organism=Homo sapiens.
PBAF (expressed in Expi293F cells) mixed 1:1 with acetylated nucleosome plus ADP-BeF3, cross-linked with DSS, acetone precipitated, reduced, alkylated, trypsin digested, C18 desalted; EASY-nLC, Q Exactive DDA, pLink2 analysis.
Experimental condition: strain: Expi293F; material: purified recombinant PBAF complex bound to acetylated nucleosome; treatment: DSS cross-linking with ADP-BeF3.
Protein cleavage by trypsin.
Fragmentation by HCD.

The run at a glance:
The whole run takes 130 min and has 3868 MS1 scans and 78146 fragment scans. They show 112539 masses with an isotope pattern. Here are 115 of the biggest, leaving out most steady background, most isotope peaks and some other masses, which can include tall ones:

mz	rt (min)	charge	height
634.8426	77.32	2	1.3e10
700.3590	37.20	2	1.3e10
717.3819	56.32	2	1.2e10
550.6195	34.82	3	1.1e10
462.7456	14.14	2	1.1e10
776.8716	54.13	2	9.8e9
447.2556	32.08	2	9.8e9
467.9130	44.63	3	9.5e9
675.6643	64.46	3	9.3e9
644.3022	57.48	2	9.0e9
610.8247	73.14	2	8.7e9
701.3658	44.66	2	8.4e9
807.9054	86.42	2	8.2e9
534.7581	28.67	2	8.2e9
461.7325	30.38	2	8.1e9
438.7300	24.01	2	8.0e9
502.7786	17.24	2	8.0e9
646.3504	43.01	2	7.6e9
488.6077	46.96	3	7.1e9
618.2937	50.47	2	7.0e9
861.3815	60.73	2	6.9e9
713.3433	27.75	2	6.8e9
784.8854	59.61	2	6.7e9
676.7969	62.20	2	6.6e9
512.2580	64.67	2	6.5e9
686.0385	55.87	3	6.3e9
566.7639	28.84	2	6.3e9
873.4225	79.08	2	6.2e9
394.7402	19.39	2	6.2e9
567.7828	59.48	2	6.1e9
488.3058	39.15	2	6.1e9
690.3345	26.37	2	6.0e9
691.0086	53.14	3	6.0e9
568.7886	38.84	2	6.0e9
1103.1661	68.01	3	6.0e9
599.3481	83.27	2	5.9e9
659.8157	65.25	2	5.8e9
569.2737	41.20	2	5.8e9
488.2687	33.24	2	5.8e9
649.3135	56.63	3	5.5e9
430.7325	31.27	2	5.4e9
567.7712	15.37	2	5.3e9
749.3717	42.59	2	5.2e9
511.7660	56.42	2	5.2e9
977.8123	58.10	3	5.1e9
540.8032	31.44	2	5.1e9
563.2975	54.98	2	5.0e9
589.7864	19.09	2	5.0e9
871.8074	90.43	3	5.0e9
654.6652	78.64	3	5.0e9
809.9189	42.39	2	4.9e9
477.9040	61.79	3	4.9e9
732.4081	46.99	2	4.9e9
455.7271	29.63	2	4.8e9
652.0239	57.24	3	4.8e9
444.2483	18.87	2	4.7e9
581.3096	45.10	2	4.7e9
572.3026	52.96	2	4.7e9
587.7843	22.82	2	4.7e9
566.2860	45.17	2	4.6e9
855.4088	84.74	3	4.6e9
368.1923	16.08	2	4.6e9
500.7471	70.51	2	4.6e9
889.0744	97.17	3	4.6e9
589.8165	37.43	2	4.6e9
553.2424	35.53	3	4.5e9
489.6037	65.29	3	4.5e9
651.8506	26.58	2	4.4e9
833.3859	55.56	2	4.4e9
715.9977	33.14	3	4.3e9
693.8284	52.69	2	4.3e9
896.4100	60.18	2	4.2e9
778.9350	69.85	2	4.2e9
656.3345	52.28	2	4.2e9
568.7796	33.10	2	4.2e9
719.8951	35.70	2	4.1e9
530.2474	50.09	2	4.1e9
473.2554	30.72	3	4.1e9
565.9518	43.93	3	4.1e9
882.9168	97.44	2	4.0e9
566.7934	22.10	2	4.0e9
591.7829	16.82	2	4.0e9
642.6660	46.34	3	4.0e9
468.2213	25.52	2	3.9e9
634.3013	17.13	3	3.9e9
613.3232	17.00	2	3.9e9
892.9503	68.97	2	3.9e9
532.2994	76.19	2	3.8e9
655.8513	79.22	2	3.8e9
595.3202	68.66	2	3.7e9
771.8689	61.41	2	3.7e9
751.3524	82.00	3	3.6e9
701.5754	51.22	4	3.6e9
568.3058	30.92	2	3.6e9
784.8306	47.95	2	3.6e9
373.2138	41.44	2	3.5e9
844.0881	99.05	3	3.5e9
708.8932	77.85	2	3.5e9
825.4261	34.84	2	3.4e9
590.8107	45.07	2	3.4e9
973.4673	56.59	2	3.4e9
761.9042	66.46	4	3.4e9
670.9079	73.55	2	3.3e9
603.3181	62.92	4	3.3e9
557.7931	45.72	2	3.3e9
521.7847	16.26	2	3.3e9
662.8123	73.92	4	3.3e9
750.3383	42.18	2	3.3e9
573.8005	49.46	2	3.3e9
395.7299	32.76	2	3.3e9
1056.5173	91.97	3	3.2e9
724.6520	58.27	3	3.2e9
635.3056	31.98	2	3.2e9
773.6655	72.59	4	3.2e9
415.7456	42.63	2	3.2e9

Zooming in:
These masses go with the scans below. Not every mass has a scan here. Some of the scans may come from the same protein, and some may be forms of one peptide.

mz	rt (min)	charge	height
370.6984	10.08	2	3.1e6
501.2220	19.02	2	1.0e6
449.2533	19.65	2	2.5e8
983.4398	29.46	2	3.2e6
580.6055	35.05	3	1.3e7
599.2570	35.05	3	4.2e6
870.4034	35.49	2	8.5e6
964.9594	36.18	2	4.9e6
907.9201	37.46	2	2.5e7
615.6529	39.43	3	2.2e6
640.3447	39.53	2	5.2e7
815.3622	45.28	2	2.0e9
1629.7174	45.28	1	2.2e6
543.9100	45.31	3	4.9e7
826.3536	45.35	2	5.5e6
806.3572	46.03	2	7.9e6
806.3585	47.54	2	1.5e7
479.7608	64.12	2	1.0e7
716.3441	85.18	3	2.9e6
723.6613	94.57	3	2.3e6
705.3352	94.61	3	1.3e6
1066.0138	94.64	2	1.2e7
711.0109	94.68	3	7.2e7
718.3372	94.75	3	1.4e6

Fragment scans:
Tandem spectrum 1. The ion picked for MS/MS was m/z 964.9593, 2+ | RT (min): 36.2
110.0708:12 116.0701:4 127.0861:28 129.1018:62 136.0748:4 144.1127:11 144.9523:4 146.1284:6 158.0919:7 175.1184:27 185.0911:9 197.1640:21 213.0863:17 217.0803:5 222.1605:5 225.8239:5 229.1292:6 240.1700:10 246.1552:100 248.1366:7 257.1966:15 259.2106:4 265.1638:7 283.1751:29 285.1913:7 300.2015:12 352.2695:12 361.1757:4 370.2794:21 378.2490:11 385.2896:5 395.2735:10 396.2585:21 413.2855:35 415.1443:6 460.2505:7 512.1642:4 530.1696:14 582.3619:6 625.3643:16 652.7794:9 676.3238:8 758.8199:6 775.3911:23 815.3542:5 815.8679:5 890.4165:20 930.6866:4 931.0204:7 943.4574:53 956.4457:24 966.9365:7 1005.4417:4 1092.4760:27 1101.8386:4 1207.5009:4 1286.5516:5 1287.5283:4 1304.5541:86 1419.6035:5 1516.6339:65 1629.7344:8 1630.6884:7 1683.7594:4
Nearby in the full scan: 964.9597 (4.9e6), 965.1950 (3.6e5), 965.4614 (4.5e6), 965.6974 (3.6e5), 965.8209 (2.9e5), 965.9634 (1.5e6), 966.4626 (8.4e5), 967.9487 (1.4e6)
Annotation:
  175.1184 y1 +R
  246.1552 y2 +A
  460.2505 y4 +VD
  676.3238 y6 +SE
  775.3911 y7 +V
  890.4165 y8 +D
  1005.4417 y9 +D
  1092.4760 y10 +S
  1207.5009 y11 +D
  1304.5541 y12 +P
  652.7794 y12++
  1516.6339 y14 +PD
  758.8199 y14++
  815.3542 y15++ +I
  300.2015 b2 +KK(carb)
  413.2855 b3 +I
  625.3643 b5 +PD
  1683.7594 b15
  158.0919 y1-NH3
  229.1292 y2-NH3
  1286.5516 y12-H2O
  1287.5283 y12-NH3
  283.1751 b2-NH3
  395.2735 b3-H2O
  396.2585 b3-NH3
  385.2896 a3
  956.4457 precursor-NH3++
  185.0911 internal PD-CO
  213.0863 internal PD
  217.0803 internal SE
  257.1966 internal K(carb)I-CO
  285.1913 internal K(carb)I
  415.1443 internal DPDS
  530.1696 internal PDSDD
Best match: KK(carb)IPDPDSDDVSEVDAR
Estimated confidence: 60%
Also possible: (carb)-KKIPDPDSDDVSEVDAR (prob. 20%); K(carb)KIPDPDSDDVSEVDAR (prob. 10%)

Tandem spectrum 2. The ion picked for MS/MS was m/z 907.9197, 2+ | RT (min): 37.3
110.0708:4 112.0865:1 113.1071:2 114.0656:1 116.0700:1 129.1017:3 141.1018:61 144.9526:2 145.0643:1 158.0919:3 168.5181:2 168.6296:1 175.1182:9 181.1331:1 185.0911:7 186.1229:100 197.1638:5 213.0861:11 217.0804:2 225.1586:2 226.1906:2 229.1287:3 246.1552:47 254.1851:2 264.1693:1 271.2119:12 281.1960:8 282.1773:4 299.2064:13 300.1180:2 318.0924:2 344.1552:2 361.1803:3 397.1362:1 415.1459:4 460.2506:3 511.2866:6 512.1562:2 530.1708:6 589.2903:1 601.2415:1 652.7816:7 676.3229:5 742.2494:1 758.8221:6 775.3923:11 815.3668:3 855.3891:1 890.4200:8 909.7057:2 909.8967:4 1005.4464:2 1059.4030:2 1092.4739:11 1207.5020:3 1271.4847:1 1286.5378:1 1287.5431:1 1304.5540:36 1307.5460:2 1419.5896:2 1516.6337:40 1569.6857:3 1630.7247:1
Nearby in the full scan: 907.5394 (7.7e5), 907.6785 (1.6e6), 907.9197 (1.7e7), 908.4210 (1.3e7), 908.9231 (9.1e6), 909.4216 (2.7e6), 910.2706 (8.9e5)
Annotation:
  175.1182 y1 +R
  246.1552 y2 +A
  361.1803 y3 +D
  460.2506 y4 +V
  589.2903 y5 +E
  676.3229 y6 +S
  775.3923 y7 +V
  890.4200 y8 +D
  1005.4464 y9 +D
  1092.4739 y10 +S
  1207.5020 y11 +D
  1304.5540 y12 +P
  652.7816 y12++
  1419.5896 y13 +D
  1516.6337 y14 +P
  758.8221 y14++
  815.3668 y15++ +I
  186.1229 b1 +(cam)-K
  299.2064 b2 +I
  511.2866 b4 +PD
  1569.6857 b14
  158.0919 y1-NH3
  229.1287 y2-NH3
  344.1552 y3-NH3
  1286.5378 y12-H2O
  281.1960 b2-H2O
  282.1773 b2-NH3
  271.2119 a2
  185.0911 internal PD-CO
  213.0861 internal PD
  217.0804 internal SE
  300.1180 internal PDS
  318.0924 internal DSD
  415.1459 internal DPDS
  530.1708 internal PDSDD
  112.0865 immonium R-NH3
  1287.5431 y12-H2O isotope
Best match: (cam)-KIPDPDSDDVSEVDAR
Estimated confidence: 70%
Also possible: K(cam)IPDPDSDDVSEVDAR (prob. 20%)

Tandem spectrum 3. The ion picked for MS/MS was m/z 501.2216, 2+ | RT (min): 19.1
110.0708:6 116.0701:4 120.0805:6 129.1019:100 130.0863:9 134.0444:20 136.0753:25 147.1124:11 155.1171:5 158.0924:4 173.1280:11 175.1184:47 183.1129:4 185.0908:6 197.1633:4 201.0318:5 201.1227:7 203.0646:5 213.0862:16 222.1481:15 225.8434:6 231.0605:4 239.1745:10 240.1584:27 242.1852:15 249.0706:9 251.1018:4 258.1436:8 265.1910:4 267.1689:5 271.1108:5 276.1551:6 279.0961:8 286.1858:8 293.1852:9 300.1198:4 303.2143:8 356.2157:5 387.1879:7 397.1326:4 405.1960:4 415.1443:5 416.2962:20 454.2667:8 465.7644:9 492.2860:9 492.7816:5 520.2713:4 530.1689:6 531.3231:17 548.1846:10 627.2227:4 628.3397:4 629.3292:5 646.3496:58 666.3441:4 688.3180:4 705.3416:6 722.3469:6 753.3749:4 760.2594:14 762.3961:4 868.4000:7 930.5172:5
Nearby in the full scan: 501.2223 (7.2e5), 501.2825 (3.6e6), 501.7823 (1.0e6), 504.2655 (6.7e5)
Annotation:
  134.0444 y1 +D
  249.0706 y2 +D
  548.1846 y5 +PDS
  760.2594 y7 +PD
  242.1852 b2 +KI
  454.2667 b4 +PD
  666.3441 b6 +PD
  753.3749 b7 +S
  868.4000 b8 +D
  231.0605 y2-H2O
  530.1689 y5-H2O
Best match: KIPDPDSDD
Estimated confidence: 80%

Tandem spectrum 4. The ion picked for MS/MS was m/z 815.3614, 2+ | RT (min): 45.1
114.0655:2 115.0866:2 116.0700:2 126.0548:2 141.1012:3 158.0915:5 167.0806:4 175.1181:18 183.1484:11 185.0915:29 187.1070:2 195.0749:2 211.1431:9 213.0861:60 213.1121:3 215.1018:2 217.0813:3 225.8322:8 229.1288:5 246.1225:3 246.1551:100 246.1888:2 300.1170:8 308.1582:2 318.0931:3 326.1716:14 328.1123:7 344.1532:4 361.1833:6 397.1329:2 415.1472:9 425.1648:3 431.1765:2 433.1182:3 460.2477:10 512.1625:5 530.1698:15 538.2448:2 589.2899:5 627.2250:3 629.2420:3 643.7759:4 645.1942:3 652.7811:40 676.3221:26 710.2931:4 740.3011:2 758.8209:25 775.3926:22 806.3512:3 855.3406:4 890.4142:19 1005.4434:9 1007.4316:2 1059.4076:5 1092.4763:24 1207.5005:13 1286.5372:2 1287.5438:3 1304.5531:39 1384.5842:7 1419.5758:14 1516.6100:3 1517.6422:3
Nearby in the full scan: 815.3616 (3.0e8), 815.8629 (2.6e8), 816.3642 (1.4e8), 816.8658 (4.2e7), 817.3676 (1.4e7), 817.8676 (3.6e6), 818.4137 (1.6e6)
Annotation:
  175.1181 y1 +R
  246.1551 y2 +A
  361.1833 y3 +D
  460.2477 y4 +V
  589.2899 y5 +E
  676.3221 y6 +S
  775.3926 y7 +V
  890.4142 y8 +D
  1005.4434 y9 +D
  1092.4763 y10 +S
  1207.5005 y11 +D
  1304.5531 y12 +P
  652.7811 y12++
  1419.5758 y13 +D
  710.2931 y13++
  758.8209 y14++ +P
  211.1431 b2 +IP
  326.1716 b3 +D
  538.2448 b5 +PD
  740.3011 b7 +SD
  855.3406 b8 +D
  1384.5842 b13
  158.0915 y1-NH3
  229.1288 y2-NH3
  344.1532 y3-NH3
  1286.5372 y12-H2O
  1287.5438 y12-NH3
  643.7759 y12-H2O++
  308.1582 b3-H2O
  183.1484 a2
  806.3512 precursor-H2O++
  185.0915 internal PD-CO
  187.1070 internal VS
  213.0861 internal PD
  215.1018 internal DV
  217.0813 internal SE
  300.1170 internal PDS
  318.0931 internal DSD
  328.1123 internal DPD
  415.1472 internal DPDS
  425.1648 internal PDPD
  431.1765 internal DVSE
  433.1182 internal DSDD
  530.1698 internal PDSDD
  627.2250 internal PDPDSD
  629.2420 internal PDSDDV
Best match: IPDPDSDDVSEVDAR
Estimated confidence: 99%

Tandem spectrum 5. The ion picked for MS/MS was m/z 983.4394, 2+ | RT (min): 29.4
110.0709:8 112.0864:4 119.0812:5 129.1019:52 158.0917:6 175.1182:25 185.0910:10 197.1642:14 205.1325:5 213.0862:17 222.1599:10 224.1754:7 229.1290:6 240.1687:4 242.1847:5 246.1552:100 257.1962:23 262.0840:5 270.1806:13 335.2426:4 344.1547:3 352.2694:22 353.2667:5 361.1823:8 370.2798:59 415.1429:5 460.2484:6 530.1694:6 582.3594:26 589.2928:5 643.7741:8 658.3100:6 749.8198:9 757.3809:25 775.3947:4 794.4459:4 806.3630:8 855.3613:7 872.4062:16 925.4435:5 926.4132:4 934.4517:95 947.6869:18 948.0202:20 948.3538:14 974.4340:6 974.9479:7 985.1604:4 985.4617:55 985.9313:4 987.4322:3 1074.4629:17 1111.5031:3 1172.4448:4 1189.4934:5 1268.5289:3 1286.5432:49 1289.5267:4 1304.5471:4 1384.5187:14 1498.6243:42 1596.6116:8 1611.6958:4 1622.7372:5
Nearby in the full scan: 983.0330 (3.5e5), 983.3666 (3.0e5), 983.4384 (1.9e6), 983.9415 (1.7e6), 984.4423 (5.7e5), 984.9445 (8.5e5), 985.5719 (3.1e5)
Against scan 4, this peptide measures about 336.16 Da heavier. The peaks in common include that scan's y1, y2, y3, y4 and y5.
Annotation:
  175.1182 y1 +R
  246.1552 y2 +A
  361.1823 y3 +D
  460.2484 y4 +V
  589.2928 y5 +E
  855.3613 y7 +VS(ph)
  1172.4448 y10 +SDD
  1384.5187 y12 +PD
  1596.6116 y14 +PD
  257.1962 b2 +KK
  370.2798 b3 +I
  582.3594 b5 +PD
  794.4459 b7 +PD
  158.0917 y1-NH3
  229.1290 y2-NH3
  344.1547 y3-NH3
  658.3100 y6-H3PO4
  757.3809 y7-H3PO4
  872.4062 y8-H3PO4
  987.4322 y9-H3PO4
  1074.4629 y10-H3PO4
  1189.4934 y11-H3PO4
  1286.5432 y12-H3PO4
  643.7741 y12-H3PO4++
  1498.6243 y14-H3PO4
  749.8198 y14-H3PO4++
  1611.6958 y15-H3PO4
  806.3630 y15-H3PO4++
  240.1687 b2-NH3
  352.2694 b3-H2O
  1622.7372 b15-H3PO4
  934.4517 precursor-H3PO4++
  974.4340 precursor-H2O++
  185.0910 internal PD-CO
  213.0862 internal PD
  242.1847 internal KI
  415.1429 internal DPDS
  530.1694 internal PDSDD
  112.0864 immonium R-NH3
Best match: KKIPDPDSDDVS(ph)EVDAR
Estimated confidence: 98%

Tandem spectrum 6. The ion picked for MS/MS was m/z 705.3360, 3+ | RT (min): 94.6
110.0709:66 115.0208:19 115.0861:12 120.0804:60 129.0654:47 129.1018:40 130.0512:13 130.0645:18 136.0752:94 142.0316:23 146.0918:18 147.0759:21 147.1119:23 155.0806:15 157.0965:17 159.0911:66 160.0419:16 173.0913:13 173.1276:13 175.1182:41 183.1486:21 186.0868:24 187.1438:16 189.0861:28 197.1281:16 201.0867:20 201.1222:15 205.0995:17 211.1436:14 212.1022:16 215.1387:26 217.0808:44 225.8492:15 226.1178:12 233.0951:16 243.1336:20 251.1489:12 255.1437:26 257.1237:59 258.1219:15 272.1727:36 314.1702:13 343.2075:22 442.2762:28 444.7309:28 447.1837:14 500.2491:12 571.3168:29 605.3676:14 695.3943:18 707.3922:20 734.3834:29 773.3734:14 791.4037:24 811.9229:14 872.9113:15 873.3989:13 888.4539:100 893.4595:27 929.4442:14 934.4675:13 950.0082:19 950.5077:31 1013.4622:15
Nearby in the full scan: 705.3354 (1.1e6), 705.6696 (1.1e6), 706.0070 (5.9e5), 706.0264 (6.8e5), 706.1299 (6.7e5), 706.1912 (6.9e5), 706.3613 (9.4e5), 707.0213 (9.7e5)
Annotation:
  175.1182 y1 +R
  272.1727 y2 +P
  343.2075 y3 +A
  442.2762 y4 +V
  571.3168 y5 +E
  734.3834 y6 +Y
  791.4037 y7 +G
  888.4539 y8 +P
  444.7309 y8++
  929.4442 y16++
  129.0654 b2 +AG
  257.1237 b3 +Q
  255.1437 y2-NH3
  1013.4622 y18-NH3++
  155.0806 internal PG
  173.0913 internal EA-CO
  186.0868 internal GQ
  201.0867 internal EA
  215.1387 internal LE-CO
  243.1336 internal LE
  258.1219 internal AW
  314.1702 internal LEA
  447.1837 internal PGYE
  500.2491 internal LEAW
  136.0752 immonium Y
  159.0911 immonium W
Best match: AGQLEAWLEMN(-nh3)PGYEVAPR
Estimated confidence: 65%

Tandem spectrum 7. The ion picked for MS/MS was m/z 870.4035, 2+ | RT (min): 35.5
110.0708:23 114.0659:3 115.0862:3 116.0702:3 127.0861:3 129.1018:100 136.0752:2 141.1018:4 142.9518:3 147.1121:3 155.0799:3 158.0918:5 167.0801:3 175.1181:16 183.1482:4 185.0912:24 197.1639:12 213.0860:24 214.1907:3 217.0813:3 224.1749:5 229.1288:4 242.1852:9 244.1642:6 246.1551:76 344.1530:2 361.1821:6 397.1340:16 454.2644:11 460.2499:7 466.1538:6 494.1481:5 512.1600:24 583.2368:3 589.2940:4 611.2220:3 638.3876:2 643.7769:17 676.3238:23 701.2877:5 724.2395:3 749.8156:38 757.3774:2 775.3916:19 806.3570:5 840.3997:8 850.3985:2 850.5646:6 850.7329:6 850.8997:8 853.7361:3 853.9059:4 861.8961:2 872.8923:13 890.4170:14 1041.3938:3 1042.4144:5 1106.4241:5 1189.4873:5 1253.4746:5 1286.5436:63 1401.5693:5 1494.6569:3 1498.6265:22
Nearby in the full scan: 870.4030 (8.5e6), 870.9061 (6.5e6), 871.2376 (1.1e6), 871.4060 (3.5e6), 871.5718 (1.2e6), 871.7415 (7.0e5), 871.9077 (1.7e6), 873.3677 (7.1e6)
Annotation:
  175.1181 y1 +R
  246.1551 y2 +A
  361.1821 y3 +D
  460.2499 y4 +V
  589.2940 y5 +E
  676.3238 y6 +S
  775.3916 y7 +V
  890.4170 y8 +D
  1189.4873 y11 +D(-h2o)SD
  1286.5436 y12 +P
  643.7769 y12++
  1401.5693 y13 +D
  701.2877 y13++
  1498.6265 y14 +P
  749.8156 y14++
  806.3570 y15++ +I
  242.1852 b2 +KI
  454.2644 b4 +PD
  850.3985 b8
  1494.6569 b14
  158.0918 y1-NH3
  229.1288 y2-NH3
  344.1530 y3-NH3
  757.3774 y7-H2O
  224.1749 b2-H2O
  214.1907 a2
  861.8961 precursor-NH3++
  185.0912 internal PD-CO
  213.0860 internal PD
  217.0813 internal SE
  397.1340 internal DPD(-h2o)S
  512.1600 internal PD(-h2o)SDD
Best match: KIPDPD(-h2o)SDDVSEVDAR
Estimated confidence: 35%
Also possible: KIPDPDSD(-h2o)DVSEVDAR (prob. 30%); KIPDPDS(-h2o)DDVSEVDAR (prob. 25%)

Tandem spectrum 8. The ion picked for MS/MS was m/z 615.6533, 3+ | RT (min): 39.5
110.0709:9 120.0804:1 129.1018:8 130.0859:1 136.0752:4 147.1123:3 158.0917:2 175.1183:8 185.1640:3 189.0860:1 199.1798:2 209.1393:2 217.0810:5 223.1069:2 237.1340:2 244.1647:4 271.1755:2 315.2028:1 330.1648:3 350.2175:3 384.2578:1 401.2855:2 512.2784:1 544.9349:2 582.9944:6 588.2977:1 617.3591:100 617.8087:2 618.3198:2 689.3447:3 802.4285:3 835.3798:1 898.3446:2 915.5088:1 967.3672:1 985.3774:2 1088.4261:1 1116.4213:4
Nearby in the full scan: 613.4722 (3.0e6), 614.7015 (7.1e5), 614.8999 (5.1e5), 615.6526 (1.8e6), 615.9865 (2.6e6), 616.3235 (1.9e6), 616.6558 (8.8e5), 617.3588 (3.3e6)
Annotation:
  147.1123 y1 +K
  244.1647 y2 +P
  315.2028 y3 +A
  588.2977 y6 +GTD
  689.3447 y7 +T
  802.4285 y8 +L
  915.5088 y9 +I
  544.9349 y15+++
  350.2175 b3 +VIH
  129.1018 y1-H2O
  130.0859 y1-NH3
  185.1640 a2
  582.9944 precursor-H3PO4+++
  110.0709 immonium H
Best match: VIHVES(ph)GKILTGTDAPK
Estimated confidence: 90%

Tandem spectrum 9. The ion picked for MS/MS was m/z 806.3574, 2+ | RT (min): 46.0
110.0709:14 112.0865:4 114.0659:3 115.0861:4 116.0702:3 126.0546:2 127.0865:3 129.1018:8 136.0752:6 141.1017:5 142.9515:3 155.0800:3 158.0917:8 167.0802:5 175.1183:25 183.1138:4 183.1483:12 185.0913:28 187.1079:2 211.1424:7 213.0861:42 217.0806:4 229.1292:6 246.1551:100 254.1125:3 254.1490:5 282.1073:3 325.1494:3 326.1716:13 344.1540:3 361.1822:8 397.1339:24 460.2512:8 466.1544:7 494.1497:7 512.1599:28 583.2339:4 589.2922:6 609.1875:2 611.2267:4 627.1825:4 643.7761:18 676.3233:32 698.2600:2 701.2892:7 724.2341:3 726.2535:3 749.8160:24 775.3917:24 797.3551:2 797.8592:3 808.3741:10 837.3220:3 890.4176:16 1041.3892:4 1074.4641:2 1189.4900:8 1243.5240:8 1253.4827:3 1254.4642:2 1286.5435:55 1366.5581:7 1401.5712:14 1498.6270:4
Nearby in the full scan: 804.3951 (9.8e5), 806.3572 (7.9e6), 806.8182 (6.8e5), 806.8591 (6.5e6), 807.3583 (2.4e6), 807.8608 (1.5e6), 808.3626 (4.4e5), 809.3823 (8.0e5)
Annotation:
  175.1183 y1 +R
  246.1551 y2 +A
  361.1822 y3 +D
  460.2512 y4 +V
  589.2922 y5 +E
  676.3233 y6 +S
  775.3917 y7 +V
  890.4176 y8 +D
  1074.4641 y10 +SD(-h2o)
  1189.4900 y11 +D
  1286.5435 y12 +P
  643.7761 y12++
  1401.5712 y13 +D
  701.2892 y13++
  1498.6270 y14 +P
  749.8160 y14++
  211.1424 b2 +IP
  326.1716 b3 +D
  837.3220 b8
  1366.5581 b13
  158.0917 y1-NH3
  229.1292 y2-NH3
  344.1540 y3-NH3
  183.1483 a2
  797.3551 precursor-H2O++
  185.0913 internal PD-CO
  187.1079 internal VS
  213.0861 internal PD
  217.0806 internal SE
  397.1339 internal PDSD(-h2o)
  512.1599 internal PDSD(-h2o)D
  611.2267 internal PDSD(-h2o)DV
  112.0865 immonium R-NH3
  797.8592 precursor-H2O++ isotope
Best match: IPDPDSD(-h2o)DVSEVDAR
Estimated confidence: 40%
Also possible: IPDPDS(-h2o)DDVSEVDAR (prob. 30%); IPDPD(-h2o)SDDVSEVDAR (prob. 20%)

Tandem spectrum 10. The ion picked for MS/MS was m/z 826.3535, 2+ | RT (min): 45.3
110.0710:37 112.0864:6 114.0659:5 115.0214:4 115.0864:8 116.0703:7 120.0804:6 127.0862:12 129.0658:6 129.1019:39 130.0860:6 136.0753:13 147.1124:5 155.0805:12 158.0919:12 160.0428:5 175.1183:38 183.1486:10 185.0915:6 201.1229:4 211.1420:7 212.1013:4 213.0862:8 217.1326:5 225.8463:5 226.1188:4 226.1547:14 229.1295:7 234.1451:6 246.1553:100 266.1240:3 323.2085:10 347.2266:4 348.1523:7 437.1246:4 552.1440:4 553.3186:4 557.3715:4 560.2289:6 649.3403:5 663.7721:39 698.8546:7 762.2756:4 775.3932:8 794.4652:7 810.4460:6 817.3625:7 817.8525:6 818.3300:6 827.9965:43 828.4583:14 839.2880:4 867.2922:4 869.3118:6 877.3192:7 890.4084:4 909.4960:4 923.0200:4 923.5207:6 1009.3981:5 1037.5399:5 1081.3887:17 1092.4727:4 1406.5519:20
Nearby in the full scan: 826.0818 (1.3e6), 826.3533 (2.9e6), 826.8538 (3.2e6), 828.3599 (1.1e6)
Compared with scan 4, the neutral mass is about 21.98 Da heavier. The peaks in common include that scan's b2, y1, y2, y7, y8 and y10. Shifted by that mass: scan 4's b3 to 348.1523, b5 to 560.2289, b8 to 877.3192, b13 to 1406.5519.
Annotation:
  175.1183 y1 +R
  246.1553 y2 +A
  775.3932 y7
  890.4084 y8 +D
  1092.4727 y10 +SD
  211.1420 b2 +IP
  348.1523 b3 +D(na)
  560.2289 b5 +PD
  877.3192 b8 +SDD
  1406.5519 b13
  158.0919 y1-NH3
  229.1295 y2-NH3
  183.1486 a2
  817.8525 precursor-NH3++
  437.1246 internal D(na)PDS
  112.0864 immonium R-NH3
Best match: IPDPDSDDVSEVDAR with a sodium ion in place of a proton (+21.982 Da); the site is not settled
Estimated confidence: 90%

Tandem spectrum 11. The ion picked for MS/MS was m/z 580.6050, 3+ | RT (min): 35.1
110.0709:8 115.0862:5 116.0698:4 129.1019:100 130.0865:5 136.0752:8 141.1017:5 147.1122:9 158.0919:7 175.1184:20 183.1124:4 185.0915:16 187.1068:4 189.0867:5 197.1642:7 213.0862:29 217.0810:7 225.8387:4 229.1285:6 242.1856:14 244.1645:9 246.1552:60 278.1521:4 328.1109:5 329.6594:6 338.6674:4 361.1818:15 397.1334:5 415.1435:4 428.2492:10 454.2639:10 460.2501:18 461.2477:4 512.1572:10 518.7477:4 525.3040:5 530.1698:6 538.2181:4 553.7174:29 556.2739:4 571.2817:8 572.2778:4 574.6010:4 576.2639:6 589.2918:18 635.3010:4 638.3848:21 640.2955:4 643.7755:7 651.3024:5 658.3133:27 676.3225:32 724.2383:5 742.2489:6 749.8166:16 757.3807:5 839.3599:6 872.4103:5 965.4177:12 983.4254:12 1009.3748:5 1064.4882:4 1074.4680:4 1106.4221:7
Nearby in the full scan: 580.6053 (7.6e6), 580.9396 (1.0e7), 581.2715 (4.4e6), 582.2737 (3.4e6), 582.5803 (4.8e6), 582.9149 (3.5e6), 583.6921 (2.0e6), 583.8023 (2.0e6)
Against scan 4, this peptide measures about 110.08 Da heavier. Shared peaks include scan 4's y1, y2, y3, y4 and y5.
Annotation:
  175.1184 y1 +R
  246.1552 y2 +A
  361.1818 y3 +D
  460.2501 y4 +V
  589.2918 y5 +E
  658.3133 y6 +S(-h2o)
  329.6594 y6++
  757.3807 y7 +V
  872.4103 y8 +D
  1074.4680 y10 +SD
  643.7755 y12++ +PD
  749.8166 y14++ +PD
  242.1856 b2 +KI
  454.2639 b4 +PD
  983.4254 b9
  576.2639 b11++ +VS(-h2o)
  158.0919 y1-NH3
  229.1285 y2-NH3
  571.2817 y5-H2O
  965.4177 b9-H2O
  1064.4882 b10-H2O
  574.6010 precursor-H2O+++
  185.0915 internal PD-CO
  213.0862 internal PD
  328.1109 internal DPD
  415.1435 internal DPDS
  530.1698 internal PDSDD
Best match: KIPDPDSDDVS(-h2o)EVDAR
Estimated confidence: 70%
Also possible: KIPDPDSDD(-h2o)VSEVDAR (prob. 10%)

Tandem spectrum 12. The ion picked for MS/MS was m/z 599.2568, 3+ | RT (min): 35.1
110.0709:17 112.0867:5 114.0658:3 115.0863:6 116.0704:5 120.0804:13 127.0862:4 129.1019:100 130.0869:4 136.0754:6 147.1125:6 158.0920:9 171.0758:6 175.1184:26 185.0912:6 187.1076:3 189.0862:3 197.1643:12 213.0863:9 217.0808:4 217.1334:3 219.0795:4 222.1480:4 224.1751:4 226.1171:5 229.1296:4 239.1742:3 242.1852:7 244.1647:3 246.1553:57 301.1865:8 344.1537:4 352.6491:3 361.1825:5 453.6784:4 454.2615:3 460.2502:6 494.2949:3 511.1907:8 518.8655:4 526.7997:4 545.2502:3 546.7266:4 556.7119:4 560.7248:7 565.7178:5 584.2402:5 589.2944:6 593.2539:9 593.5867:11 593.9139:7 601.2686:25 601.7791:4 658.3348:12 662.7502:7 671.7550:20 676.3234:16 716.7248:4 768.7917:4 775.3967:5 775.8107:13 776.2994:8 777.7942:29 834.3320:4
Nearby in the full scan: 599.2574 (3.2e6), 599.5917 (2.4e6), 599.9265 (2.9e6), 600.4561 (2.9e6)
Relative to scan 4, this peptide measures about 166.04 Da heavier. The peaks in common include scan 4's y1, y2, y3, y4, y5, y6 and y7.
Annotation:
  175.1184 y1 +R
  246.1553 y2 +A
  361.1825 y3 +D
  460.2502 y4 +V
  589.2944 y5 +E
  676.3234 y6 +S
  775.3967 y7 +V
  565.7178 y10++ +SD(ca)D
  671.7550 y12++ +PD
  777.7942 y14++ +PD
  518.8655 y14+++
  834.3320 y15++ +I
  242.1852 b2 +KI
  454.2615 b4 +PD
  453.6784 b8++
  511.1907 b9++ +D
  560.7248 b10++ +V
  775.8107 b14++
  158.0920 y1-NH3
  229.1296 y2-NH3
  344.1537 y3-NH3
  556.7119 y10-H2O++
  662.7502 y12-H2O++
  768.7917 y14-H2O++
  224.1751 b2-H2O
  593.2539 precursor-H2O+++
  593.5867 precursor-NH3+++
  185.0912 internal PD-CO
  187.1076 internal VS
  189.0862 internal SE-CO
  213.0863 internal PD
  217.0808 internal SE
  112.0867 immonium R-NH3
Best match: KIPDPDSDDVSEVDAR plus a calcium ion in place of two protons (+37.947 Da), site not determined
Estimated confidence: 90%

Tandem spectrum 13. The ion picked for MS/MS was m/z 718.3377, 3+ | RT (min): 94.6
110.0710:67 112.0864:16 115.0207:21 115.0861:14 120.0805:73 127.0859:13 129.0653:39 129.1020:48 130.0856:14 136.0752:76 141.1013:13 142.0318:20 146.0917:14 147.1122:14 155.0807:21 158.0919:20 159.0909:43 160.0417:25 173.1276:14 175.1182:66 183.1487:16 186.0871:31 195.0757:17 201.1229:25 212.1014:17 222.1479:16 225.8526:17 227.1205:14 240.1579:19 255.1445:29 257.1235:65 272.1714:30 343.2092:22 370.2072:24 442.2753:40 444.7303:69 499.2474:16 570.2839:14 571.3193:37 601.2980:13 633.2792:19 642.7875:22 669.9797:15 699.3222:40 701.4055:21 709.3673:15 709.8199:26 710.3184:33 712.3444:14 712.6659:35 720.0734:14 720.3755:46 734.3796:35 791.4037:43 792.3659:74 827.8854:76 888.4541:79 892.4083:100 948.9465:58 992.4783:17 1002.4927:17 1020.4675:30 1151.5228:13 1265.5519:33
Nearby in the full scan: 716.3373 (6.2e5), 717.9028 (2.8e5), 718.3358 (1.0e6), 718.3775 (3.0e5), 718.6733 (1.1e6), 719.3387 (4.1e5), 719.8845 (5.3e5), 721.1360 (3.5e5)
Annotation:
  175.1182 y1 +R
  272.1714 y2 +P
  343.2092 y3 +A
  442.2753 y4 +V
  571.3193 y5 +E
  734.3796 y6 +Y
  791.4037 y7 +G
  888.4541 y8 +P
  444.7303 y8++
  1002.4927 y9 +N
  642.7875 y11++ +E(na)M
  699.3222 y12++ +L
  792.3659 y13++ +W
  827.8854 y14++ +A
  892.4083 y15++ +E
  948.9465 y16++ +L
  129.0653 b2 +AG
  257.1235 b3 +Q
  370.2072 b4 +L
  499.2474 b5 +E
  570.2839 b6 +A
  1020.4675 b9 +WLE(na)
  1151.5228 b10 +M
  1265.5519 b11 +N
  158.0919 y1-NH3
  255.1445 y2-NH3
  992.4783 a9
  712.3444 precursor-H2O+++
  712.6659 precursor-NH3+++
  127.0859 internal PG-CO
  155.0807 internal PG
  186.0871 internal GQ
  212.1014 internal NP
  112.0864 immonium R-NH3
  136.0752 immonium Y
  159.0909 immonium W
Best match: AGQLEAWLEMNPGYEVAPR and a sodium ion in place of a proton (+21.982 Da), position not fixed by the fragments
Estimated confidence: 90%

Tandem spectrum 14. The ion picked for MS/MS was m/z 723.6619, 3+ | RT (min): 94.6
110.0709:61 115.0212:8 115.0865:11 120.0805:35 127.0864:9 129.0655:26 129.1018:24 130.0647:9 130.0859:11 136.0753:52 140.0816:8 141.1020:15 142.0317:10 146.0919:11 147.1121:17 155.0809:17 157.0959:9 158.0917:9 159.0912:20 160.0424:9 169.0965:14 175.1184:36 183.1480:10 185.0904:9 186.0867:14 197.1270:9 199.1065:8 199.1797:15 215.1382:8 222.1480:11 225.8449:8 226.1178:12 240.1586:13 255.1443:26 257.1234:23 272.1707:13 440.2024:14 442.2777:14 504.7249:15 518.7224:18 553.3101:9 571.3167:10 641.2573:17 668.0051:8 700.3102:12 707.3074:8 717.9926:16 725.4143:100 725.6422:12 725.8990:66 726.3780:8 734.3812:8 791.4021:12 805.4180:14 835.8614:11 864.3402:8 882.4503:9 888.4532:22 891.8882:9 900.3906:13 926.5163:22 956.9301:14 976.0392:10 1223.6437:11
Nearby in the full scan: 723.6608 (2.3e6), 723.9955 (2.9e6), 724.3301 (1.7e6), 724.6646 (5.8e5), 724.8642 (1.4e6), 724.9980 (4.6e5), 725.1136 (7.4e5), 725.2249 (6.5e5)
Relative to scan 13, this peptide measures about 15.97 Da heavier. Shared peaks include that scan's b3, y1, y2, y4, y5, y6, y7 and y8. Moved by the same mass, divided by the ion's charge: scan 13's y12++ to 707.3074, y14++ to 835.8614, y15++ to 900.3906, y16++ to 956.9301.
Annotation:
  175.1184 y1 +R
  272.1707 y2 +P
  442.2777 y4 +VA
  571.3167 y5 +E
  734.3812 y6 +Y
  791.4021 y7 +G
  888.4532 y8 +P
  707.3074 y12++
  835.8614 y14++ +AW
  900.3906 y15++ +E
  956.9301 y16++ +L
  129.0655 b2 +AG
  257.1234 b3 +Q
  158.0917 y1-NH3
  255.1443 y2-NH3
  553.3101 y5-H2O
  136.0753 immonium Y
  159.0912 immonium W
Best match: AGQLEAWLEMNPGYEVAPR and a calcium ion in place of two protons (+37.947 Da), position not fixed by the fragments
Estimated confidence: 90%

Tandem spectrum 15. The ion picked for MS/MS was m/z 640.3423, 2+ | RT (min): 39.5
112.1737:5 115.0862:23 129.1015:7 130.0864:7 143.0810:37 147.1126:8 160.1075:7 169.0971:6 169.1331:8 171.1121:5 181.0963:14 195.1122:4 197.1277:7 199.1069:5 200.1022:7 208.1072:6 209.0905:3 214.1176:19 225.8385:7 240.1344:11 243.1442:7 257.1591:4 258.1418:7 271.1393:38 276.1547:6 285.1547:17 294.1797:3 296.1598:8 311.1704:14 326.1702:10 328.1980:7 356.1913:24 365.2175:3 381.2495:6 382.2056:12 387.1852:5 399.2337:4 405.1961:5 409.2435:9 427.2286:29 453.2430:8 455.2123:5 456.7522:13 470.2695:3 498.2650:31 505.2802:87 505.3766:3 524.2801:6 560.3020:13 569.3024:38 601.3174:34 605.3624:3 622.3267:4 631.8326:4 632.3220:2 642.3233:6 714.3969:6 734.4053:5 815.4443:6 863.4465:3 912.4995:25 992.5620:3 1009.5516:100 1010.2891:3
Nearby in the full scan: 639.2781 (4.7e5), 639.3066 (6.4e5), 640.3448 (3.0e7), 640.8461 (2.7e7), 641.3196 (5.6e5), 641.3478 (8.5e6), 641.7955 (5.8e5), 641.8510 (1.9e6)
Annotation:
  147.1126 y1 +K
  276.1547 y2 +E
  405.1961 y3 +E
  601.3174 y5 +PV
  714.3969 y6 +L
  815.4443 y7 +T
  912.4995 y8 +P
  456.7522 y8++
  1009.5516 y9 +P
  505.2802 y9++
  569.3024 y10++ +Q
  143.0810 b2 +AA
  271.1393 b3 +Q
  129.1015 y1-H2O
  130.0864 y1-NH3
  258.1418 y2-H2O
  387.1852 y3-H2O
  560.3020 y10-H2O++
  115.0862 a2
  243.1442 a3
  631.8326 precursor-NH3++
  169.1331 internal PV-CO
  171.1121 internal PT-CO
  181.0963 internal PT-H2O
  195.1122 internal PP
  197.1277 internal PV
  199.1069 internal PT
  200.1022 internal AQ
  296.1598 internal PPT
  326.1702 internal PVE
  409.2435 internal PPTL
  455.2123 internal PVEE
  605.3624 internal PPTLPV
Best match: AAQPPTLPVEEK
Estimated confidence: 99%

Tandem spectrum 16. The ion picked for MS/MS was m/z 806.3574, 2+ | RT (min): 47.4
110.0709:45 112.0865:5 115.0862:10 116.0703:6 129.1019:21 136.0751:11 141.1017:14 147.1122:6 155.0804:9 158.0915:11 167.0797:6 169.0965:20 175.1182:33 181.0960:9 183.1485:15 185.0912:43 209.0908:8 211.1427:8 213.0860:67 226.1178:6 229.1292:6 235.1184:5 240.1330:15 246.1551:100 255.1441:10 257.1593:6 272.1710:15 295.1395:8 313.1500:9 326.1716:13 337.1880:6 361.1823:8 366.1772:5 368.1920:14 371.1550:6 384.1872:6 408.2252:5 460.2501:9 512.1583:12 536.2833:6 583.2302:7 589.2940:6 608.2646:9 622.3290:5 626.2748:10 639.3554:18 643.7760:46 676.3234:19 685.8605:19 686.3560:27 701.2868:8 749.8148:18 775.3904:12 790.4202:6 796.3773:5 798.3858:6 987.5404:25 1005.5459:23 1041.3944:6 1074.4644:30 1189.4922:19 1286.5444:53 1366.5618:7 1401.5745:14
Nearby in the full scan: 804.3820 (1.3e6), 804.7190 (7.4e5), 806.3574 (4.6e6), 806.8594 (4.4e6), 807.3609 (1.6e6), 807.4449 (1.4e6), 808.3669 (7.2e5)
Annotation:
  175.1182 y1 +R
  246.1551 y2 +A
  361.1823 y3 +D
  460.2501 y4 +V
  589.2940 y5 +E
  676.3234 y6 +S
  775.3904 y7 +V
  1074.4644 y10 +SD(-h2o)D
  1189.4922 y11 +D
  1286.5444 y12 +P
  643.7760 y12++
  1401.5745 y13 +D
  701.2868 y13++
  749.8148 y14++ +P
  211.1427 b2 +IP
  326.1716 b3 +D
  1366.5618 b13
  158.0915 y1-NH3
  229.1292 y2-NH3
  183.1485 a2
  185.0912 internal PD-CO
  213.0860 internal PD
  512.1583 internal PDSD(-h2o)D
  112.0865 immonium R-NH3
Best match: IPDPDSD(-h2o)DVSEVDAR
Estimated confidence: 35%
Also possible: IPDPDSDD(-h2o)VSEVDAR (prob. 35%); IPDPDS(-h2o)DDVSEVDAR (prob. 25%)

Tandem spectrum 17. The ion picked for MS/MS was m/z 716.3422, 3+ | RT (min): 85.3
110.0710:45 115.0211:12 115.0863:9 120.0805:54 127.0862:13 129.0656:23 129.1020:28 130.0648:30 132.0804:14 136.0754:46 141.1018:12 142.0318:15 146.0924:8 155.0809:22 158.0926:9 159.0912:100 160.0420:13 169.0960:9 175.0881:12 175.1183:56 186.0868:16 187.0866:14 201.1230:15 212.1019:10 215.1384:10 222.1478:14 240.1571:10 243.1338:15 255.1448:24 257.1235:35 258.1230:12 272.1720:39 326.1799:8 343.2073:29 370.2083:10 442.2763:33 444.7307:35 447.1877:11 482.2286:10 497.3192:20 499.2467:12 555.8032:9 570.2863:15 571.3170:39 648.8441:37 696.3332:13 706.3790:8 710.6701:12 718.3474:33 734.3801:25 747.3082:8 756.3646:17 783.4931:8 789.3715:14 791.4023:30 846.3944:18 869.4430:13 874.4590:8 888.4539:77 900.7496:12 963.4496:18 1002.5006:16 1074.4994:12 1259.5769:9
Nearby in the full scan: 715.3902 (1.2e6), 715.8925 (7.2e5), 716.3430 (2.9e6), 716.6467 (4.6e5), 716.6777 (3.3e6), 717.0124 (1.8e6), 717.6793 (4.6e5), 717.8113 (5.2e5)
Against scan 13, the neutral mass is about 5.99 Da lighter. Shared peaks include scan 13's y3, y4, y5, y6, y7, y8, y8++ and y9. Shifted by that mass, divided by the ion's charge: that scan's b11 to 1259.5769, y12++ to 696.3332, y13++ to 789.3715.
Annotation:
  175.1183 y1 +R
  272.1720 y2 +P
  343.2073 y3 +A
  442.2763 y4 +V
  571.3170 y5 +E
  734.3801 y6 +Y
  791.4023 y7 +G
  888.4539 y8 +P
  444.7307 y8++
  1002.5006 y9 +N
  696.3332 y12++ +LEM(ox)
  789.3715 y13++ +W
  129.0656 b2 +AG
  257.1235 b3 +Q
  370.2083 b4 +L
  499.2467 b5 +E
  570.2863 b6 +A
  756.3646 b7 +W
  869.4430 b8 +L
  1259.5769 b11 +EM(ox)N
  158.0926 y1-NH3
  255.1448 y2-NH3
  326.1799 y3-NH3
  710.6701 precursor-NH3+++
  127.0862 internal PG-CO
  141.1018 internal AP-CO
  155.0809 internal PG
  169.0960 internal AP
  186.0868 internal GQ
  212.1019 internal NP
  215.1384 internal LE-CO
  243.1338 internal LE
  258.1230 internal AW
  447.1877 internal PGYE
  136.0754 immonium Y
  159.0912 immonium W
Best match: AGQLEAWLEM(ox)NPGYEVAPR
Estimated confidence: 99%

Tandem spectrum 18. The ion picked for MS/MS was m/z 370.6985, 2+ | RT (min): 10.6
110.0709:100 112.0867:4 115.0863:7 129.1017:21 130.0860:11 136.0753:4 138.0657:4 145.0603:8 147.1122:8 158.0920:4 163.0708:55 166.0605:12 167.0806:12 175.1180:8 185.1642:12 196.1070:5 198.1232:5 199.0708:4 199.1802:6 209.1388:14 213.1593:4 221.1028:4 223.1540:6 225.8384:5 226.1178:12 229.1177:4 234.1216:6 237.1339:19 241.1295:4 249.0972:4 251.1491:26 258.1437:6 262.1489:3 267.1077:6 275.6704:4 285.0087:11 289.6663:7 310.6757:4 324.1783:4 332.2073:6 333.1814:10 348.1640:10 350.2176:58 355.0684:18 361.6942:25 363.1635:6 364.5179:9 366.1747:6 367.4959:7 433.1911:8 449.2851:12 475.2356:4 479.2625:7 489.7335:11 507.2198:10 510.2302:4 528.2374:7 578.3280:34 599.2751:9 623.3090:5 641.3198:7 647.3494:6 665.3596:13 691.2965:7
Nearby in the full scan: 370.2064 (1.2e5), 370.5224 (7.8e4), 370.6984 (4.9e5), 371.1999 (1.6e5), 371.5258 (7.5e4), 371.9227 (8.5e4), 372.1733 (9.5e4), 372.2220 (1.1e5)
Annotation:
  163.0708 y2 +SG
  528.2374 y5 +HVE
  641.3198 y6 +I
  213.1593 b2 +VI
  350.2176 b3 +H
  449.2851 b4 +V
  578.3280 b5 +E
  289.6663 b5++
  665.3596 b6 +S
  333.1814 b6++
  145.0603 y2-H2O
  510.2302 y5-H2O
  623.3090 y6-H2O
  332.2073 b3-H2O
  647.3494 b6-H2O
  324.1783 b6-H2O++
  185.1642 a2
  361.6942 precursor-H2O++
  209.1388 internal HV-CO
  223.1540 internal IH-CO
  229.1177 internal VE
  237.1339 internal HV
  251.1491 internal IH
  348.1640 internal HVE-H2O
  366.1747 internal HVE
  479.2625 internal IHVE
  110.0709 immonium H
Best match: VIHVESG
Estimated confidence: 98%

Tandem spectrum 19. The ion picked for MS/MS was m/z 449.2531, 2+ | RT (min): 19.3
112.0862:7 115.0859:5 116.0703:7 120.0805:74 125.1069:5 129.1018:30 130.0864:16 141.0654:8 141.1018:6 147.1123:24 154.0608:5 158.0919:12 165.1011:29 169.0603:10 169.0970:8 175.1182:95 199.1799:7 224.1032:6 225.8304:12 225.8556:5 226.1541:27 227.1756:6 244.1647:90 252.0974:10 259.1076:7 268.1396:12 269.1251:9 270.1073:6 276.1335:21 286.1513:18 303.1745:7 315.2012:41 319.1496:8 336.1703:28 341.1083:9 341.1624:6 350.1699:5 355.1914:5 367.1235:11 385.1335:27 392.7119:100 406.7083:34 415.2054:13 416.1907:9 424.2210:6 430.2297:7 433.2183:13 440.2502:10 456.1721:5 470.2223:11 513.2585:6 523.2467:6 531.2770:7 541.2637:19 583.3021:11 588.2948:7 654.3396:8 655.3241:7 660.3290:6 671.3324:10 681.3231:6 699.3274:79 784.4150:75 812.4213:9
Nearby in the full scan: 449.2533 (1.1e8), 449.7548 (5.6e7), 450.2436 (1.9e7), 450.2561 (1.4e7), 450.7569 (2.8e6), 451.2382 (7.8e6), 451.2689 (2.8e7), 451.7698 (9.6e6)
Relative to scan 8, the neutral mass is about 947.45 Da lighter. Recurring here: scan 8's y1, y2, y3 and y6.
Annotation:
  147.1123 y1 +K
  244.1647 y2 +P
  315.2012 y3 +A
  430.2297 y4 +D
  531.2770 y5 +T
  588.2948 y6 +G
  671.3324 y7 +T(-h2o)
  336.1703 y7++
  784.4150 y8 +L
  392.7119 y8++
  227.1756 b2 +IL
  583.3021 b6
  654.3396 b7 +A
  129.1018 y1-H2O
  130.0864 y1-NH3
  226.1541 y2-H2O
  513.2585 y5-H2O
  199.1799 a2
  440.2502 precursor-H2O++
Best match: ILT(-h2o)GTDAPK
Estimated confidence: 85%

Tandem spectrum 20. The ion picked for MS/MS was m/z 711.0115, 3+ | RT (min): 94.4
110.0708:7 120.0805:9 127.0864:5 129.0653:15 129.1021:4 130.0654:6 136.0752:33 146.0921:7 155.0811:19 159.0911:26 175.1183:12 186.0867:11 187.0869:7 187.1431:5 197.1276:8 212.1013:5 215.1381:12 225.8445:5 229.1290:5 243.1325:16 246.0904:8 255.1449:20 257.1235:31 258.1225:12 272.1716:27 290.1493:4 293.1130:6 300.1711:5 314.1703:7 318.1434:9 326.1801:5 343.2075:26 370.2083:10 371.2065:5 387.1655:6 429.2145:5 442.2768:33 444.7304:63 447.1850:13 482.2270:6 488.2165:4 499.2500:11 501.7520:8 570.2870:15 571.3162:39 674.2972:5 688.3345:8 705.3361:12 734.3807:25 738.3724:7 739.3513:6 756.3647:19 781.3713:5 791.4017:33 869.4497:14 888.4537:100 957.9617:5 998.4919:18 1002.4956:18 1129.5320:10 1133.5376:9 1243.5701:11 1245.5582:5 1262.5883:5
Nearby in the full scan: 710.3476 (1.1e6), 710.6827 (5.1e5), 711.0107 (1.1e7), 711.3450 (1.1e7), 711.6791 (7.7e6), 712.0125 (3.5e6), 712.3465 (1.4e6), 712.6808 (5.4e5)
Against scan 17, this peptide measures about 15.99 Da lighter. The peaks in common include scan 17's y3, y4, y5, y6, y7, y8, y8++ and y9. Moved by the same mass, divided by the ion's charge: scan 17's b11 to 1243.5701, y12++ to 688.3345, y13++ to 781.3713.
Annotation:
  175.1183 y1 +R
  272.1716 y2 +P
  343.2075 y3 +A
  442.2768 y4 +V
  571.3162 y5 +E
  734.3807 y6 +Y
  791.4017 y7 +G
  888.4537 y8 +P
  444.7304 y8++
  1002.4956 y9 +N
  501.7520 y9++
  1133.5376 y10 +M
  1262.5883 y11 +E
  688.3345 y12++ +L
  781.3713 y13++ +W
  129.0653 b2 +AG
  257.1235 b3 +Q
  370.2083 b4 +L
  499.2500 b5 +E
  570.2870 b6 +A
  756.3647 b7 +W
  869.4497 b8 +L
  998.4919 b9 +E
  1129.5320 b10 +M
  1243.5701 b11 +N
  255.1449 y2-NH3
  326.1801 y3-NH3
  1245.5582 y11-NH3
  482.2270 b5-NH3
  229.1290 a3
  705.3361 precursor-NH3+++
  127.0864 internal PG-CO
  155.0811 internal PG
  186.0867 internal GQ
  212.1013 internal NP
  215.1381 internal LE-CO
  243.1325 internal LE
  246.0904 internal MN
  258.1225 internal AW
  293.1130 internal YE
  300.1711 internal WL
  314.1703 internal LEA
  318.1434 internal PGY
  371.2065 internal AWL
  387.1655 internal EAW
  429.2145 internal WLE
  447.1850 internal PGYE
  488.2165 internal LEMN
  136.0752 immonium Y
  159.0911 immonium W
Best match: AGQLEAWLEMNPGYEVAPR
Estimated confidence: 99%

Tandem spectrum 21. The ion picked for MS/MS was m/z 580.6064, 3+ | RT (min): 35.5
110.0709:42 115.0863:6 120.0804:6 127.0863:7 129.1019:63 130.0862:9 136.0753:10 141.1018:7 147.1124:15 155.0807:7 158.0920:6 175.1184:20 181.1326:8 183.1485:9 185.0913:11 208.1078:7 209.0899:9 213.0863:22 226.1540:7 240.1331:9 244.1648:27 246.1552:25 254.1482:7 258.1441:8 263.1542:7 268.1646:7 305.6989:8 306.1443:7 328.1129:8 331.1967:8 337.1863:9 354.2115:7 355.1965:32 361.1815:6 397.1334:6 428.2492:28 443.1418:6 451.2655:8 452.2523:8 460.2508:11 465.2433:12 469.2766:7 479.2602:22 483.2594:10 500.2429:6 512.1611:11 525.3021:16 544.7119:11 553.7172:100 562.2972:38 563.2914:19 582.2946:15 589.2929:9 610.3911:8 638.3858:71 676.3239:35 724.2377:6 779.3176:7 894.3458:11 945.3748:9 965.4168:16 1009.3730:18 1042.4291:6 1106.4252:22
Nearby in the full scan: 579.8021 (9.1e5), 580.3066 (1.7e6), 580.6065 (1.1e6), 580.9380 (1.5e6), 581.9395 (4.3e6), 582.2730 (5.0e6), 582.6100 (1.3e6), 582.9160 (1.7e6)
Annotation:
  175.1184 y1 +R
  246.1552 y2 +A
  361.1815 y3 +D
  460.2508 y4 +V
  589.2929 y5 +E
  676.3239 y6 +S
  965.4168 b9
  158.0920 y1-NH3
Best match: KIPD(-h2o)PDSDDVSEVDAR
Estimated confidence: 10%
Also possible: KIPDPD(-h2o)SDDVSEVDAR (prob. 10%); KIPDPDSD(-h2o)DVSEVDAR (prob. 5%); KIPDPDSDD(-h2o)VSEVDAR (prob. 5%)

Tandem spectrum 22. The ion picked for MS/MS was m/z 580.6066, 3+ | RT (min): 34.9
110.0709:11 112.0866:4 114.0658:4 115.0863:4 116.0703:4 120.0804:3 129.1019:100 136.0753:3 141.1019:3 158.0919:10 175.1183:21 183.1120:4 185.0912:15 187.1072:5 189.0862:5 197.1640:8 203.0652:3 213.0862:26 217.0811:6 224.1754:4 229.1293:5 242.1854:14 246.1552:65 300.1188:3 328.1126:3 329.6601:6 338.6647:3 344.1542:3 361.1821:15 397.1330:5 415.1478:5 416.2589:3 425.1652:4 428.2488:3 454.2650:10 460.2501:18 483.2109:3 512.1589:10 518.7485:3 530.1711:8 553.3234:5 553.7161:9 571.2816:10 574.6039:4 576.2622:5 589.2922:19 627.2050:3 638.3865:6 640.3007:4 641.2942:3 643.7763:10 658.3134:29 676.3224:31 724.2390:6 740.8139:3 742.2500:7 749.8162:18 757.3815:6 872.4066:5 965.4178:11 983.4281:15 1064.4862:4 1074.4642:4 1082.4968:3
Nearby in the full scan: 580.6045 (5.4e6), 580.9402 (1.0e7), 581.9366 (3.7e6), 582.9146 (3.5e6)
Compared with scan 12, this peptide measures about 55.95 Da lighter. The peaks in common include scan 12's b2, b4, y1, y2, y3, y4 and y5. Moved by the same mass, divided by the ion's charge: that scan's y12++ to 643.7763, y14++ to 749.8162.
Annotation:
  175.1183 y1 +R
  246.1552 y2 +A
  361.1821 y3 +D
  460.2501 y4 +V
  589.2922 y5 +E
  658.3134 y6 +S(-h2o)
  329.6601 y6++
  757.3815 y7 +V
  872.4066 y8 +D
  1074.4642 y10 +SD
  643.7763 y12++ +PD
  749.8162 y14++ +PD
  242.1854 b2 +KI
  454.2650 b4 +PD
  983.4281 b9
  1082.4968 b10 +V
  576.2622 b11++ +S(-h2o)
  158.0919 y1-NH3
  229.1293 y2-NH3
  344.1542 y3-NH3
  571.2816 y5-H2O
  640.3007 y6-H2O
  740.8139 y14-H2O++
  224.1754 b2-H2O
  965.4178 b9-H2O
  483.2109 b9-H2O++
  1064.4862 b10-H2O
  574.6039 precursor-H2O+++
  185.0912 internal PD-CO
  203.0652 internal DS
  213.0862 internal PD
  300.1188 internal PDS
  328.1126 internal DPD
  415.1478 internal DPDS
  425.1652 internal PDPD
  530.1711 internal PDSDD
  112.0866 immonium R-NH3
Best match: KIPDPDSDDVS(-h2o)EVDAR
Estimated confidence: 85%

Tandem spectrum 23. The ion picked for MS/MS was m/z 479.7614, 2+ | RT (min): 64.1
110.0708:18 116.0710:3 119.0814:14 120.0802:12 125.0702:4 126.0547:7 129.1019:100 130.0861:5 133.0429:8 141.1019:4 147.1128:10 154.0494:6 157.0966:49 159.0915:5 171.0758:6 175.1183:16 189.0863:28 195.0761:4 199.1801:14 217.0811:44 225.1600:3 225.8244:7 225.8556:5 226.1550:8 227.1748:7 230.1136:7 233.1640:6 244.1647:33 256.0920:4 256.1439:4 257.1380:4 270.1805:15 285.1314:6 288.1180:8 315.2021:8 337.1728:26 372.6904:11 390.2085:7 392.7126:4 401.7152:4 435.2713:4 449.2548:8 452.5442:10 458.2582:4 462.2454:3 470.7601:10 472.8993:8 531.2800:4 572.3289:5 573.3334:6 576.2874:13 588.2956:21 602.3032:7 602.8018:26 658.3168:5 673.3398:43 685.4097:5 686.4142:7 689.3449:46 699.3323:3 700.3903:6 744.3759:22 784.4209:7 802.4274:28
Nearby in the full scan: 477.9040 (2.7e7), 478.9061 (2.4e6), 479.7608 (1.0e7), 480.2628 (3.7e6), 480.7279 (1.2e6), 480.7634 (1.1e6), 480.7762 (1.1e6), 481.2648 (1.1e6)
Compared with scan 19, the neutral mass is about 61.02 Da heavier. Recurring here: that scan's y1, y2, y3, y5 and y6.
Annotation:
  147.1128 y1 +K
  244.1647 y2 +P
  315.2021 y3 +A
  531.2800 y5 +TD
  588.2956 y6 +G
  689.3449 y7 +T
  802.4274 y8 +L
  401.7152 y8++
  157.0966 b1 +(carb)-I
  270.1805 b2 +L
  130.0861 y1-NH3
  226.1550 y2-H2O
  257.1380 y5-H2O++
  784.4209 y8-H2O
  392.7126 y8-H2O++
  129.1019 a1
  470.7601 precursor-H2O++
  189.0863 internal TD-CO
  217.0811 internal TD
  288.1180 internal TDA
Best match: (carb)-ILTGTDAPK
Estimated confidence: 85%

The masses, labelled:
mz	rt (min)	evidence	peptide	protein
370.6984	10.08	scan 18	VIHVESG	SMARCA4
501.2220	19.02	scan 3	KIPDPDSDD (uncertain)	SMARCA4, if the peptide is right
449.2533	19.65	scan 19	ILT(-h2o)GTDAPK	SMARCA4
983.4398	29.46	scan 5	KKIPDPDSDDVS(ph)EVDAR	SMARCA4
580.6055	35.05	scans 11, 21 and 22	KIPDPDSDDVS(-h2o)EVDAR	SMARCA4
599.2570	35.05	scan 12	KIPDPDSDDVSEVDAR, carrying a calcium ion in place of two protons (+37.947 Da) at an undetermined site	SMARCA4
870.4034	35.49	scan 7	KIPDPD(-h2o)SDDVSEVDAR (site uncertain)	SMARCA4
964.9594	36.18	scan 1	KK(carb)IPDPDSDDVSEVDAR (site uncertain)	SMARCA4
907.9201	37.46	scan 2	(cam)-KIPDPDSDDVSEVDAR (site uncertain)	SMARCA4
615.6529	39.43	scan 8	VIHVES(ph)GKILTGTDAPK	SMARCA4
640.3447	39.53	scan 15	AAQPPTLPVEEK	SMARCA4
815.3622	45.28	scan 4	IPDPDSDDVSEVDAR	SMARCA4
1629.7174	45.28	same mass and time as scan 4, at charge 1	IPDPDSDDVSEVDAR	SMARCA4
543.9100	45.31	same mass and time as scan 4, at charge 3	IPDPDSDDVSEVDAR	SMARCA4
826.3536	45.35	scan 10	IPDPDSDDVSEVDAR plus a sodium ion in place of a proton (+21.982 Da), site not determined	SMARCA4
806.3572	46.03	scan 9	IPDPDSD(-h2o)DVSEVDAR (site uncertain)	SMARCA4
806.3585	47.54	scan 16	IPDPDSD(-h2o)DVSEVDAR (site uncertain)	SMARCA4
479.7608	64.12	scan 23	(carb)-ILTGTDAPK	SMARCA4
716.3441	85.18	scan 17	AGQLEAWLEM(ox)NPGYEVAPR	SMARCA4
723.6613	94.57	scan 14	AGQLEAWLEMNPGYEVAPR, carrying a calcium ion in place of two protons (+37.947 Da) at an undetermined site	SMARCA4
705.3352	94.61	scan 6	AGQLEAWLEMN(-nh3)PGYEVAPR (uncertain)	SMARCA4, if the peptide is right
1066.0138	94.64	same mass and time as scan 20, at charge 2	AGQLEAWLEMNPGYEVAPR	SMARCA4
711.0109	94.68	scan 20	AGQLEAWLEMNPGYEVAPR	SMARCA4
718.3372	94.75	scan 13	AGQLEAWLEMNPGYEVAPR plus a sodium ion in place of a proton (+21.982 Da), site not determined	SMARCA4

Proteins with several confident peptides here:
- Scans 1, 2, 4, 5, 7, 8, 9, 10, 12, 13, 14, 15, 16, 17, 18, 19, 20, 22 and 23: 8 peptides of SWI/SNF-related matrix-associated actin-dependent regulator of chromatin subfamily A member 4 (SMARCA4, P51532). These scans cover residues 619-654 and 676-704 of its 1647 residues. Scans 3, 6, 11 and 21 may belong here too.